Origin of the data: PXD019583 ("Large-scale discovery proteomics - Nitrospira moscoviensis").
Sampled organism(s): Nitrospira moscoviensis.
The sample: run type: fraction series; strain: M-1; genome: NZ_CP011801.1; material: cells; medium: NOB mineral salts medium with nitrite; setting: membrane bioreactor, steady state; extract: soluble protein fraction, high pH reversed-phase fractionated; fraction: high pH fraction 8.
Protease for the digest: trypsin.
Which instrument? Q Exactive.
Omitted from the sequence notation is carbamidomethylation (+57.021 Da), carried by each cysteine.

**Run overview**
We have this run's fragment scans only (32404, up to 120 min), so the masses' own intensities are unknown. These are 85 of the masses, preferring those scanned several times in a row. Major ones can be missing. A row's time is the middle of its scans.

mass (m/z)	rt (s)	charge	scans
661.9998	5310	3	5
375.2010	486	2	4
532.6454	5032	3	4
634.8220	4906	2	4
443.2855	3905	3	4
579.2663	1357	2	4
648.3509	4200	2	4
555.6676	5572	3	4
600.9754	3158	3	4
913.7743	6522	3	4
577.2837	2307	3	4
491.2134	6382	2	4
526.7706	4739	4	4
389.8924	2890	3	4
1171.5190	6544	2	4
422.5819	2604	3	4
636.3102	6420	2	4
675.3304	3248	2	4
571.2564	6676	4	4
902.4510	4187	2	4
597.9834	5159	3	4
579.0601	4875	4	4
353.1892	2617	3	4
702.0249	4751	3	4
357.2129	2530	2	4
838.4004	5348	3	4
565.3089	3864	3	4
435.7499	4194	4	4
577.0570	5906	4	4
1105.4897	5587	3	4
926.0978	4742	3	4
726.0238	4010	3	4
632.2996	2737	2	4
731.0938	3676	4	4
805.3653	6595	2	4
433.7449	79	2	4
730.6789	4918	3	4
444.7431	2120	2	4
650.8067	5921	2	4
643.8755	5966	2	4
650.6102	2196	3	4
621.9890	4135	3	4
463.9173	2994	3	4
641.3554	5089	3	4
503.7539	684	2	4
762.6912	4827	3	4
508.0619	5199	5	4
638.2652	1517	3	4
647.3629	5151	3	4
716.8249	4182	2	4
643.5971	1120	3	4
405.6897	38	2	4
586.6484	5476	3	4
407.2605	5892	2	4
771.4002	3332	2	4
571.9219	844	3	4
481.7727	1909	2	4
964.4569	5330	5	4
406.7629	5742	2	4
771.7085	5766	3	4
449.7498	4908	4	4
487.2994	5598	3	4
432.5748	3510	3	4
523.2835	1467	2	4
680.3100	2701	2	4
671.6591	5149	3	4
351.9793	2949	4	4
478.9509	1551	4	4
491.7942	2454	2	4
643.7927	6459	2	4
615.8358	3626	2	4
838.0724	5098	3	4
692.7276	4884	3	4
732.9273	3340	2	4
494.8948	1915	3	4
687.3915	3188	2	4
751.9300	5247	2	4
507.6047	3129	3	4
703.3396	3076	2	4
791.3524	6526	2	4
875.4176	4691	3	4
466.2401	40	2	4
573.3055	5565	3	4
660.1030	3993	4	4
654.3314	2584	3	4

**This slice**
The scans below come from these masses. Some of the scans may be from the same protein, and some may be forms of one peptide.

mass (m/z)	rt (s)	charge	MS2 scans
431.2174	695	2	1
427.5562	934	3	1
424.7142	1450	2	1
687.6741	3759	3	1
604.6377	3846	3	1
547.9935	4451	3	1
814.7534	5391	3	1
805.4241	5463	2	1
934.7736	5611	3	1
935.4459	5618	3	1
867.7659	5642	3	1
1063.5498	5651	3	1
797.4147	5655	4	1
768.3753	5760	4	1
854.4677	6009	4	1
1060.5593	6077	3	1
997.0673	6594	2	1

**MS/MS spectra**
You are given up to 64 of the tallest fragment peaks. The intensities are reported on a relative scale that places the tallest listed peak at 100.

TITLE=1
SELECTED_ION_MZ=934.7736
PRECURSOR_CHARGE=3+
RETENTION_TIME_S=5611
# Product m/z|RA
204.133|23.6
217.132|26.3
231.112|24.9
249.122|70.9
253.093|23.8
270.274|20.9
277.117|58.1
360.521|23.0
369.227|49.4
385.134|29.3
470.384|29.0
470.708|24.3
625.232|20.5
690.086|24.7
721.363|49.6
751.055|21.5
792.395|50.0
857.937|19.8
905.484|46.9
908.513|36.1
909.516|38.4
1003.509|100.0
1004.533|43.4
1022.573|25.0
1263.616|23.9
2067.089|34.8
Peak identities: 204.133 = y2 +GK, 1003.509 = y10, 253.093 = b2 +DH, 721.363 = b7, 792.395 = b8 +A, 905.484 = b9 +I, 385.134 = internal GPDD
Suggested sequence: DHVAANLAIGPDDFEYAPFAQEGGLGK - toss-up

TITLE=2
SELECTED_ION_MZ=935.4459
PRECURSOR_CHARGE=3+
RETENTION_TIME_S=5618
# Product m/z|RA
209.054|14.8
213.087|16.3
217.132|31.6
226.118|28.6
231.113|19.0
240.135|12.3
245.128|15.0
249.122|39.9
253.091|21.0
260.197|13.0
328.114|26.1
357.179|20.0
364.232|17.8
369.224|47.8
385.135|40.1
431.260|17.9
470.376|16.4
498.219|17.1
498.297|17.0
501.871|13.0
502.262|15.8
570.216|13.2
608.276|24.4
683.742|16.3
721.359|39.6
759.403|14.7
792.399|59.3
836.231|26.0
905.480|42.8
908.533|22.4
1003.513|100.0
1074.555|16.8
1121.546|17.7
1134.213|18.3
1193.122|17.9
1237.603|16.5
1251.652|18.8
Peak identities: 431.260 = y5, 759.403 = y8 +AQE, 1003.513 = y10 +PF, 502.262 = y10^2+, 1074.555 = y11 +A, 1237.603 = y12 +Y, 253.091 = b2 +DH, 608.276 = b6, 721.359 = b7 +L, 792.399 = b8 +A, 905.480 = b9 +I, 328.114 = internal PDD, 385.135 = internal GPDD
Suggested sequence: DHVAANLAIGPDDFEYAPFAQEGGLGK via the M+2 peak - very likely

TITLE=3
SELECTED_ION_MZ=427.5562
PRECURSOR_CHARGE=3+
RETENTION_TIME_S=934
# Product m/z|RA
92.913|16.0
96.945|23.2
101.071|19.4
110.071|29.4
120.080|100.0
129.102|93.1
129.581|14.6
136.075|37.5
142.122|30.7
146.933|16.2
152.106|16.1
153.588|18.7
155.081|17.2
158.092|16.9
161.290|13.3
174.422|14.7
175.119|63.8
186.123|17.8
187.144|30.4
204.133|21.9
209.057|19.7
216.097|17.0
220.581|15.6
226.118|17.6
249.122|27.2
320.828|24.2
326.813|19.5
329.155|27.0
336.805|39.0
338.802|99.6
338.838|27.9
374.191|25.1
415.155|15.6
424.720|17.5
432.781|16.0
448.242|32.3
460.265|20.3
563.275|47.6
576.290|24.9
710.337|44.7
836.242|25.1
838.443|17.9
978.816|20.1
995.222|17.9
Peak identities: 175.119 = y1 +R, 448.242 = y4 +TTA, 563.275 = y5 +D, 710.337 = y6 +F, 838.443 = y7 +K, 158.092 = y1-NH3, 187.144 = a2, 120.080 = immonium F
Suggested sequence: LTNNKFDTTAR - near certain

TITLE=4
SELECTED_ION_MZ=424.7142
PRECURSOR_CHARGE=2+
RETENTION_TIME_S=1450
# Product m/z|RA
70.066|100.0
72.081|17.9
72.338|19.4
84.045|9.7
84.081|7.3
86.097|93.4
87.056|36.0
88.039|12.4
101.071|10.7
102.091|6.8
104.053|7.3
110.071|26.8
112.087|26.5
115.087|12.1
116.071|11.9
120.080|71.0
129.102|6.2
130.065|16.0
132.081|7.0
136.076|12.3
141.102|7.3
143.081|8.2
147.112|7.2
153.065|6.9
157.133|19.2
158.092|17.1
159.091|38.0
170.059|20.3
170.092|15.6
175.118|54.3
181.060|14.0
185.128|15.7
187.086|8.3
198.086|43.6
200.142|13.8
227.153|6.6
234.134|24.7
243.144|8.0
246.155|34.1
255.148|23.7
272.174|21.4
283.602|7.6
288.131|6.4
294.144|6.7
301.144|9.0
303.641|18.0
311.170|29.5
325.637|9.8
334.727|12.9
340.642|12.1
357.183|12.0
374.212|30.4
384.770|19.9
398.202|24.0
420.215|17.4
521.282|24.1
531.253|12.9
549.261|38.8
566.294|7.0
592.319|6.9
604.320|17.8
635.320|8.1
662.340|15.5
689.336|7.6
Peak identities: 175.118 = y1 +R, 420.215 = y4 +STG, 549.261 = y5 +E, 662.340 = y6 +L, 158.092 = y1-NH3, 531.253 = y5-H2O, 272.174 = a2, 84.045 = immonium E-H2O, 86.097 = immonium L/I, 112.087 = immonium R-NH3, 159.091 = immonium W
Suggested sequence: WLESTGR - near certain

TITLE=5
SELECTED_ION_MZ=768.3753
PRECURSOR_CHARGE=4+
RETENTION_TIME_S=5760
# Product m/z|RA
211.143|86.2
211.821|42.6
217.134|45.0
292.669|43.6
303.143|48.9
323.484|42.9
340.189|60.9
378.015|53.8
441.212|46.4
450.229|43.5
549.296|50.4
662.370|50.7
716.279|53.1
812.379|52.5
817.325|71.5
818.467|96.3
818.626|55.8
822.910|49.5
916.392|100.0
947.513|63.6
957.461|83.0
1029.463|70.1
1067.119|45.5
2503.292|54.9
Peak identities: 716.279 = y5, 817.325 = y6 +T, 916.392 = y7 +V, 1029.463 = y8 +I, 957.461 = b8
Suggested sequence: KPDPIEYNPAIPIETFDVIVTDECHR via the M+2 peak - toss-up; else KPDPIEYN[+0.9840]PAIPIETFDVIVTDECHR via the M+1 peak - long shot

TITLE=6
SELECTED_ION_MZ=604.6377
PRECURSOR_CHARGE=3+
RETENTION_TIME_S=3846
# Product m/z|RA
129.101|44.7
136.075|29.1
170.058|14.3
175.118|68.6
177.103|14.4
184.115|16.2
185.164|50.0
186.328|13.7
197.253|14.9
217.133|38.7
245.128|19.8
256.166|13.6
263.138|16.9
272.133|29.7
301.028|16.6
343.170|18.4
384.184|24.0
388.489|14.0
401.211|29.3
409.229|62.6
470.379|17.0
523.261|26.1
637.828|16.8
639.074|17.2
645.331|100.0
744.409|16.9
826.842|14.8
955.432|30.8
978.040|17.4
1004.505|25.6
Peak identities: 175.118 = y1 +R, 401.211 = y3 +PE, 645.331 = y5 +PF, 744.409 = y6 +V, 955.432 = b8, 384.184 = y3-NH3
Suggested sequence: FAIHQDNELVPFPER - very likely

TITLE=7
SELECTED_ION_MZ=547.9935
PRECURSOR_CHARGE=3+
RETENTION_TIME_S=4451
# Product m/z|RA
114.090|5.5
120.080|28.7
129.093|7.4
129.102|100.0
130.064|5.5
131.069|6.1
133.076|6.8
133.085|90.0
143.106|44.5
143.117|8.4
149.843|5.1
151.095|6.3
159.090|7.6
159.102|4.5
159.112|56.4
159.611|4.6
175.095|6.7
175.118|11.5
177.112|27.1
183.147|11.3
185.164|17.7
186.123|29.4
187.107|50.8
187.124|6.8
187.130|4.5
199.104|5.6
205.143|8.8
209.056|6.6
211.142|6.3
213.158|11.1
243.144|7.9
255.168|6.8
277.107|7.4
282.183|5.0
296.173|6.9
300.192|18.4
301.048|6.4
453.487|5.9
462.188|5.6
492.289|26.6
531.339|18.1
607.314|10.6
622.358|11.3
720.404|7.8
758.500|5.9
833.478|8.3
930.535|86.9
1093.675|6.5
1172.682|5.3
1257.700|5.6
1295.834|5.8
Peak identities: 175.118 = y1 +R, 492.289 = y4 +FGL, 607.314 = y5 +D, 720.404 = y6 +I, 833.478 = y7 +L, 930.535 = y8 +P, 1172.682 = y11 +GGK, 622.358 = y12^2+ +A, 187.107 = b2 +SV, 300.192 = b3 +L, 282.183 = b3-H2O, 159.112 = a2, 243.144 = internal GGK, 120.080 = immonium F
Suggested sequence: SVLVAGGKPLIDFGLR - near certain

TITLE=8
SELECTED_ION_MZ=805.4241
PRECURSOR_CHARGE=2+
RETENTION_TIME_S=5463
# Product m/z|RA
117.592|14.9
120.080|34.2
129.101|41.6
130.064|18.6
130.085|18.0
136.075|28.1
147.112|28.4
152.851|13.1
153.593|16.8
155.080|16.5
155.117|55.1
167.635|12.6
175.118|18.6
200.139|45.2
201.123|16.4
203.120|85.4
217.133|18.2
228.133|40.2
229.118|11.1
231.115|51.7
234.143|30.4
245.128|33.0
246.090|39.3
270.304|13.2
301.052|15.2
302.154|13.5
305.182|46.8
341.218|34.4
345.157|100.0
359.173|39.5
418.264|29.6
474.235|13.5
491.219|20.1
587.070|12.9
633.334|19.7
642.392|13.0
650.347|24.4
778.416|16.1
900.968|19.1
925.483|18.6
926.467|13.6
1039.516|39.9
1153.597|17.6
Peak identities: 147.112 = y1 +K, 234.143 = y2 +S, 305.182 = y3 +A, 418.264 = y4 +I, 650.347 = y6 +TM, 778.416 = y7 +Q, 925.483 = y8 +F, 1039.516 = y9 +N, 231.115 = b2 +VM, 345.157 = b3 +N, 129.101 = y1-H2O, 130.085 = y1-NH3, 203.120 = a2, 200.139 = internal NL-CO, 228.133 = internal NL, 246.090 = internal MN, 341.218 = internal NLL, 359.173 = internal MNL, 474.235 = internal QTMI, 491.219 = internal NFQT, 120.080 = immonium F
Suggested sequence: VMNLLNFQTMIASK - near certain

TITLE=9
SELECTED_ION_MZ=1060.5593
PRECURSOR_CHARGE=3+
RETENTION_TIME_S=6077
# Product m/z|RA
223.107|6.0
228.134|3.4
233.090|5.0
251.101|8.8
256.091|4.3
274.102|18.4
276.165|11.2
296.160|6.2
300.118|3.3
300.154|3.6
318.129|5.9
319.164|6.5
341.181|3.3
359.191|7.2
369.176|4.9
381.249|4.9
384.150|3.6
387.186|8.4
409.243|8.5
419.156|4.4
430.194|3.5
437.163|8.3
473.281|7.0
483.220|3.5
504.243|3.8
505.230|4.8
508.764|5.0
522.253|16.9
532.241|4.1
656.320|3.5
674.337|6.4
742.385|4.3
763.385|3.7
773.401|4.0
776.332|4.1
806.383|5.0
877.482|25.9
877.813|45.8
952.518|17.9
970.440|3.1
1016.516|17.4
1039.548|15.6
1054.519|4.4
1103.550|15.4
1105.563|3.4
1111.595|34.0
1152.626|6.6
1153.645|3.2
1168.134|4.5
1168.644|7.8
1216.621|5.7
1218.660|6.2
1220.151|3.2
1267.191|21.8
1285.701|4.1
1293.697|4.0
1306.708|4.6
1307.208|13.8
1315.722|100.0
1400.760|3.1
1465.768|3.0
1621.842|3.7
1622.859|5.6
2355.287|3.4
Peak identities: 276.165 = y2 +TR, 763.385 = y7, 1054.519 = y9 +YQ, 1621.842 = y14, 1111.595 = y19^2+, 1168.134 = y20^2+ +L, 1218.660 = y21^2+ +T, 1267.191 = y22^2+ +P, 1315.722 = y23^2+ +P, 1400.760 = y25^2+ +GL, 251.101 = b2 +YS, 437.163 = b4 +EG, 1306.708 = y23-H2O^2+, 1307.208 = y23-NH3^2+, 233.090 = b2-H2O, 419.156 = b4-H2O, 532.241 = b5-H2O, 223.107 = a2, 256.091 = internal SEG-H2O, 274.102 = internal SEG, 296.160 = internal PPT, 300.154 = internal EGL, 359.191 = internal STGI, 387.186 = internal SEGL, 409.243 = internal LPPT, 1168.644 = y20^2+ iso1, 1622.859 = y14 iso1
Suggested sequence: YSEGLPPTLPAYLRPLPFLYQSTGIETR - very likely

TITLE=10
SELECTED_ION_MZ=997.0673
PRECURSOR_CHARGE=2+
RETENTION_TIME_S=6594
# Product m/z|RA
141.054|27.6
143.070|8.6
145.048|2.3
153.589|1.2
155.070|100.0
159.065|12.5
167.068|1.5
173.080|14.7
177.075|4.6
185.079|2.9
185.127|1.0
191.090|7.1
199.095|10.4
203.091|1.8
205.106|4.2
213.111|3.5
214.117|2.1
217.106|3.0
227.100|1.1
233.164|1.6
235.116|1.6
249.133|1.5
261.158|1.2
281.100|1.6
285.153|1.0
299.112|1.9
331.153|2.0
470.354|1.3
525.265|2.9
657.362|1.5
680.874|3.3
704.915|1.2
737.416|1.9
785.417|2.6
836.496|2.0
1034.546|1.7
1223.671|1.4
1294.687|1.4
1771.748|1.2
Peak identities: 261.158 = b2 +LF, 657.362 = b6, 785.417 = b7 +Q, 1223.671 = b11, 1294.687 = b12 +A, 233.164 = a2
Suggested sequence: LFPEGLQPIIDALNVALVA - very likely

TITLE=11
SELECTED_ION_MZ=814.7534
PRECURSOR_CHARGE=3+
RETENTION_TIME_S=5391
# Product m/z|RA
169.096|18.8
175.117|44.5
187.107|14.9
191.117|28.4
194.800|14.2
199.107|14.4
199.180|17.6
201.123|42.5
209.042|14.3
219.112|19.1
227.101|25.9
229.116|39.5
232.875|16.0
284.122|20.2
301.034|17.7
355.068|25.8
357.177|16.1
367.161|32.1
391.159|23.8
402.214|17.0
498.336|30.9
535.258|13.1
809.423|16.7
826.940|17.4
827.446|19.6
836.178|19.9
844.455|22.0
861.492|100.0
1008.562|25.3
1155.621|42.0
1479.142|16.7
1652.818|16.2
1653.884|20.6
Peak identities: 175.117 = y1 +R, 498.336 = y4 +PIL, 861.492 = y7 +PHE, 1008.562 = y8 +F, 1155.621 = y9 +F, 826.940 = y14^2+, 219.112 = b2 +FA, 391.159 = b4 +GD, 844.455 = y7-NH3, 191.117 = a2, 199.107 = internal PE-CO, 201.123 = internal VE-CO, 227.101 = internal PE, 229.116 = internal VE, 284.122 = internal PEG, 827.446 = y14^2+ iso1
Suggested sequence: FAGDVEAVPEGTIFFPHEPILR via the M+1 peak - very likely

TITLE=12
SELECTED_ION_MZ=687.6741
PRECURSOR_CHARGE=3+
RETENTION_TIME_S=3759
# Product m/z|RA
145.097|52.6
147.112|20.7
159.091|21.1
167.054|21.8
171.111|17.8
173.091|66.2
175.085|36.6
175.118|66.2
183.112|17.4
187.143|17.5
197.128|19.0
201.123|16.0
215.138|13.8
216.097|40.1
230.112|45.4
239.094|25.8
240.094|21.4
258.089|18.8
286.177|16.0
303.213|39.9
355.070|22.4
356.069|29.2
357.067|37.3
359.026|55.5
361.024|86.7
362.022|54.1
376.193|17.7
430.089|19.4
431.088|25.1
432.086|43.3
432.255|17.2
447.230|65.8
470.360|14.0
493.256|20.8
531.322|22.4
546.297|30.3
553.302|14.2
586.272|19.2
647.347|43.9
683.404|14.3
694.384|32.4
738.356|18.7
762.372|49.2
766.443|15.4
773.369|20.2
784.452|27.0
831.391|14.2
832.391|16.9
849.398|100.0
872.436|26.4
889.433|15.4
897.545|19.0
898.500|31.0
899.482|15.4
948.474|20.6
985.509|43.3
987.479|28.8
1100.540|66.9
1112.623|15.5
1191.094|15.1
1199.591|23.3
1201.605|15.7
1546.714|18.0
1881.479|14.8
Peak identities: 175.118 = y1 +R, 303.213 = y2 +K, 432.255 = y3 +E, 531.322 = y4 +V, 694.384 = y5 +Y, 985.509 = y8 +SGF, 493.256 = y8^2+, 1100.540 = y9 +D, 1199.591 = y10 +V, 773.369 = y14^2+, 173.091 = b2 +TA, 286.177 = b3 +I, 145.097 = a2, 216.097 = internal AGS
Suggested sequence: TAITQAGSMVDSGFYVEKR via the M+1 peak - near certain

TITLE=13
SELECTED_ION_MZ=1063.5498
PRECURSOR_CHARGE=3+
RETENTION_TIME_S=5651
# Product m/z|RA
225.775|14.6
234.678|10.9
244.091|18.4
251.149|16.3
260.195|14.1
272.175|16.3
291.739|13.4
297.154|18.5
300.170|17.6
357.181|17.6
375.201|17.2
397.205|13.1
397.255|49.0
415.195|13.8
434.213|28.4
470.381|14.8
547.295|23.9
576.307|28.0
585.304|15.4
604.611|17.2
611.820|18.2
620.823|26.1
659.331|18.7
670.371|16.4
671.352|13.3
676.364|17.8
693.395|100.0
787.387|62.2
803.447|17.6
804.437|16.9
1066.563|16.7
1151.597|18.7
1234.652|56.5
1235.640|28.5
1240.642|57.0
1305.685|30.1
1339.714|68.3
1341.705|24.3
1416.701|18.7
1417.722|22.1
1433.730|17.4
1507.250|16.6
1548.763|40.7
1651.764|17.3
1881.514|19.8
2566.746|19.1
Peak identities: 260.195 = y2 +LK, 397.255 = y3 +H, 693.395 = y6 +PAQ, 1234.652 = y11, 1305.685 = y12 +A, 1433.730 = y13 +Q, 1548.763 = y14 +D, 375.201 = b4, 659.331 = b6 +FH, 787.387 = b7 +Q, 585.304 = b11^2+, 1240.642 = b12 +A, 620.823 = b12^2+, 1339.714 = b13 +V, 670.371 = b13^2+, 804.437 = y7-NH3, 1416.701 = y13-NH3, 1507.250 = y27-NH3^2+, 434.213 = b8-NH3^2+, 1151.597 = b11-H2O, 576.307 = b11-H2O^2+, 611.820 = b12-H2O^2+, 244.091 = internal DQ, 251.149 = internal HL, 272.175 = internal WL-CO, 297.154 = internal QPA, 300.170 = internal WL, 415.195 = internal WLD, 547.295 = internal PAQHL
Suggested sequence: GVFAFHQPATLAVWLDQAGLNEQPAQHLK via the M+2 peak - very likely

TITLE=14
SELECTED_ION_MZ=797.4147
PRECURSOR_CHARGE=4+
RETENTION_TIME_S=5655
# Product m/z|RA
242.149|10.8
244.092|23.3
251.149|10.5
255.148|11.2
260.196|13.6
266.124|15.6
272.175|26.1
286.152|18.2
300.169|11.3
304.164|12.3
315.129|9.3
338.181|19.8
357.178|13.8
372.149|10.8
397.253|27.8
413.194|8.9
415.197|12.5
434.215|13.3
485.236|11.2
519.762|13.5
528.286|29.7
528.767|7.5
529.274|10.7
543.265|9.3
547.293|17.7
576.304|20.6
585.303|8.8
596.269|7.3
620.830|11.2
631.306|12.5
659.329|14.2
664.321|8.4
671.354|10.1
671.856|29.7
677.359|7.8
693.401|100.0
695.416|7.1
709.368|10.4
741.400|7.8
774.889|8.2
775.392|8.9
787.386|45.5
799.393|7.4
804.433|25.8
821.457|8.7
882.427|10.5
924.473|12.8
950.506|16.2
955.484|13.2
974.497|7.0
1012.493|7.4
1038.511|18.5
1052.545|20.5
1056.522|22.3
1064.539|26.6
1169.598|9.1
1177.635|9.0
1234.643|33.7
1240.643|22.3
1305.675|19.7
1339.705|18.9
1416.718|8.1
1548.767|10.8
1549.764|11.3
Peak identities: 260.196 = y2 +LK, 397.253 = y3 +H, 693.401 = y6 +PAQ, 821.457 = y7 +Q, 950.506 = y8 +E, 1064.539 = y9 +N, 1177.635 = y10 +L, 1234.643 = y11 +G, 1305.675 = y12 +A, 1548.767 = y14 +DQ, 774.889 = y14^2+, 924.473 = y16^2+ +WL, 304.164 = b3 +GVF, 659.329 = b6 +AFH, 787.386 = b7 +Q, 955.484 = b9 +PA, 1056.522 = b10 +T, 528.767 = b10^2+, 1169.598 = b11 +L, 585.303 = b11^2+, 1240.643 = b12 +A, 620.830 = b12^2+, 1339.705 = b13 +V, 804.433 = y7-NH3, 1416.718 = y13-NH3, 286.152 = b3-H2O, 434.215 = b8-NH3^2+, 1038.511 = b10-H2O, 519.762 = b10-H2O^2+, 576.304 = b11-H2O^2+, 242.149 = internal AGL, 244.092 = internal DQ, 251.149 = internal HL, 266.124 = internal HQ, 272.175 = internal WL-CO, 300.169 = internal WL, 315.129 = internal DQA, 357.178 = internal LDQ, 372.149 = internal NEQ, 413.194 = internal FHQ, 415.197 = internal WLD, 485.236 = internal LNEQ, 547.293 = internal PAQHL, 775.392 = y14^2+ iso1, 1549.764 = y14 iso1
Suggested sequence: GVFAFHQPATLAVWLDQAGLNEQPAQHLK - near certain

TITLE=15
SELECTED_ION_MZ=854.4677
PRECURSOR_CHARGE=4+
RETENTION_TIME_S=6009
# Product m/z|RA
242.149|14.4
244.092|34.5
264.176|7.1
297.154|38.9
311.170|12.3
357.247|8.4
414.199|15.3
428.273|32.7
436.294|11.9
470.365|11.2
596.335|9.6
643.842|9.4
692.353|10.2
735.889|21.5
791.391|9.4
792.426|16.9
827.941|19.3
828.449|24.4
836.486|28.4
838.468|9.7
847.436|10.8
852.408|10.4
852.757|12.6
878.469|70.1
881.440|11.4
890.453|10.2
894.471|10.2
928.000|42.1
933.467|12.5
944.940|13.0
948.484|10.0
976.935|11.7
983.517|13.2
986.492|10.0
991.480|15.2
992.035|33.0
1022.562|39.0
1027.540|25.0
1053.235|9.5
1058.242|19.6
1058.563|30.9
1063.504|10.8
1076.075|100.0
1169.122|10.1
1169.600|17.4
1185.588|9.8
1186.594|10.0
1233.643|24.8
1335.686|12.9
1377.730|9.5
Peak identities: 428.273 = y3 +RPR, 735.889 = y13^2+, 792.426 = y14^2+ +I, 827.941 = y15^2+ +A, 878.469 = y16^2+ +T, 928.000 = y17^2+ +V, 992.035 = y18^2+ +Q, 1027.540 = y19^2+ +A, 1076.075 = y20^2+ +P, 1169.122 = y21^2+ +W, 1058.242 = y29^3+, 242.149 = b2 +QL, 838.468 = y7-NH3, 983.517 = y18-NH3^2+, 244.092 = internal QD, 297.154 = internal PAQ, 436.294 = internal PPLK, 828.449 = y15^2+ iso1
Suggested sequence: QLPPLKTEGLWPAQVTAIANLETSLAQDRPR via the M+1 peak - very likely

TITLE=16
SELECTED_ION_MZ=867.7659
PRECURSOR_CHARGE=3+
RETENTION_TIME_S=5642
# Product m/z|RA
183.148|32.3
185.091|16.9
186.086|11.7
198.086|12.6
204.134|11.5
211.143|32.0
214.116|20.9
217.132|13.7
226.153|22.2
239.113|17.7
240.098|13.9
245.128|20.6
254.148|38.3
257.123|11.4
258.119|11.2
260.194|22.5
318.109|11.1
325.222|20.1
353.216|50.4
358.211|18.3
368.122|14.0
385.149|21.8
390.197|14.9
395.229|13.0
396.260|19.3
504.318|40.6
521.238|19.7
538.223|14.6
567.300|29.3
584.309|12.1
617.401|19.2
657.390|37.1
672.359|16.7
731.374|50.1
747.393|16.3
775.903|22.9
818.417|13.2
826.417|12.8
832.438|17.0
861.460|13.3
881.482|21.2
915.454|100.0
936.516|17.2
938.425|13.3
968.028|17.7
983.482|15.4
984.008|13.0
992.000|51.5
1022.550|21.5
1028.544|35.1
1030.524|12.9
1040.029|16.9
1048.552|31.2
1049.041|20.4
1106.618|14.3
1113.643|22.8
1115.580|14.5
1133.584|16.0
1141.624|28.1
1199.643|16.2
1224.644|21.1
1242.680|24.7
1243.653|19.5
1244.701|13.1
Peak identities: 204.134 = y2 +GK, 390.197 = y4 +GE, 521.238 = y5 +M, 731.374 = y7 +PL, 818.417 = y8 +S, 915.454 = y9 +P, 1028.544 = y10 +I, 1115.580 = y11 +S, 1243.653 = y12 +Q, 214.116 = b2 +VN, 1030.524 = b9, 395.229 = internal IPSP
Suggested sequence: VNANFNAWLAQQQSIPSPLMGEGK via the M+1 peak - very likely

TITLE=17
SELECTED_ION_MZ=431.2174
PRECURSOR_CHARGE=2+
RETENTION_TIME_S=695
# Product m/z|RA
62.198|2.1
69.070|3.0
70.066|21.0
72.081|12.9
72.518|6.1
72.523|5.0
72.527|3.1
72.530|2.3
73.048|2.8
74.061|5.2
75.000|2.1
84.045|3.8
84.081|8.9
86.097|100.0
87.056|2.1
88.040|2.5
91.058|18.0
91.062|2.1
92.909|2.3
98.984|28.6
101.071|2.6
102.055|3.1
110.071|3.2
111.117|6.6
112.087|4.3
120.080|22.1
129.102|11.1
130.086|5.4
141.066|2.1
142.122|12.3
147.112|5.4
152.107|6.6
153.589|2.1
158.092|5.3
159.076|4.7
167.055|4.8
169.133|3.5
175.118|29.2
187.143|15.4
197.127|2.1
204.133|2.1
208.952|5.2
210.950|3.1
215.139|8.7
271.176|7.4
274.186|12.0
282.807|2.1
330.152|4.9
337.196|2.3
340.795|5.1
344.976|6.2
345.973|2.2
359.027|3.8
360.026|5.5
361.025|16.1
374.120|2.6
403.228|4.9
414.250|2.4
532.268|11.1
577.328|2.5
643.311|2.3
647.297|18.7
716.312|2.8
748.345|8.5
Peak identities: 175.118 = y1 +R, 274.186 = y2 +V, 403.228 = y3 +E, 532.268 = y4 +E, 647.297 = y5 +D, 748.345 = y6 +T, 215.139 = b2 +LT, 158.092 = y1-NH3, 197.127 = b2-H2O, 187.143 = a2, 374.120 = internal DEE, 72.081 = immonium V, 74.061 = immonium T, 84.045 = immonium E-H2O, 86.097 = immonium L/I, 88.040 = immonium D, 102.055 = immonium E, 112.087 = immonium R-NH3
Suggested sequence: LTDEEVR - near certain

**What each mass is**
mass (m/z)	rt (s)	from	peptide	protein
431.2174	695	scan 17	LTDEEVR	pncB
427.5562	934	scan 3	LTNNKFDTTAR	Type III restriction protein res subunit (A0A0K2GBH7)
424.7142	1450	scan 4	WLESTGR	pncB
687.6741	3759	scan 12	TAITQAGSMVDSGFYVEKR via the M+1 peak	Type III restriction protein res subunit (A0A0K2GBH7)
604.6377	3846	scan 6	FAIHQDNELVPFPER	Type III restriction protein res subunit (A0A0K2GBH7)
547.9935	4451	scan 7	SVLVAGGKPLIDFGLR	pncB
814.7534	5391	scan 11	FAGDVEAVPEGTIFFPHEPILR via the M+1 peak	pncB
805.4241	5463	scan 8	VMNLLNFQTMIASK	pncB
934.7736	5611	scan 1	DHVAANLAIGPDDFEYAPFAQEGGLGK (uncertain)	Type III restriction protein res subunit (A0A0K2GBH7), if the peptide is right
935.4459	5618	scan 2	DHVAANLAIGPDDFEYAPFAQEGGLGK via the M+2 peak	Type III restriction protein res subunit (A0A0K2GBH7)
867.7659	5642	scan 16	VNANFNAWLAQQQSIPSPLMGEGK via the M+1 peak	Type III restriction protein res subunit (A0A0K2GBH7)
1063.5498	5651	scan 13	GVFAFHQPATLAVWLDQAGLNEQPAQHLK via the M+2 peak	Type III restriction protein res subunit (A0A0K2GBH7)
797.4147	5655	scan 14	GVFAFHQPATLAVWLDQAGLNEQPAQHLK	Type III restriction protein res subunit (A0A0K2GBH7)
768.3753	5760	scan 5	KPDPIEYNPAIPIETFDVIVTDECHR via the M+2 peak (only a guess)	Type III restriction protein res subunit (A0A0K2GBH7), if the peptide is right
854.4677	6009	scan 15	QLPPLKTEGLWPAQVTAIANLETSLAQDRPR via the M+1 peak	Type III restriction protein res subunit (A0A0K2GBH7)
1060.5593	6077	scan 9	YSEGLPPTLPAYLRPLPFLYQSTGIETR	Type III restriction protein res subunit (A0A0K2GBH7)
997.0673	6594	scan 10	LFPEGLQPIIDALNVALVA	Type III restriction protein res subunit (A0A0K2GBH7)

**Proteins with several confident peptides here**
- Scans 2, 3, 6, 9, 10, 12, 13, 14, 15 and 16: 9 peptides of Type III restriction protein res subunit (NITMOv2_1883, A0A0K2GBH7). These scans cover residues 84-111, 124-152, 172-202, 271-281, 403-421, 839-877, 896-922 and 926-944 of its 944 residues. Scans 1 and 5 may belong here too.
- Scans 4, 7, 8, 11 and 17: 5 peptides of Nicotinate phosphoribosyltransferase (pncB, A0A0K2GH92). These scans cover residues 63-76, 90-111, 126-139 and 143-158 of its 457 residues.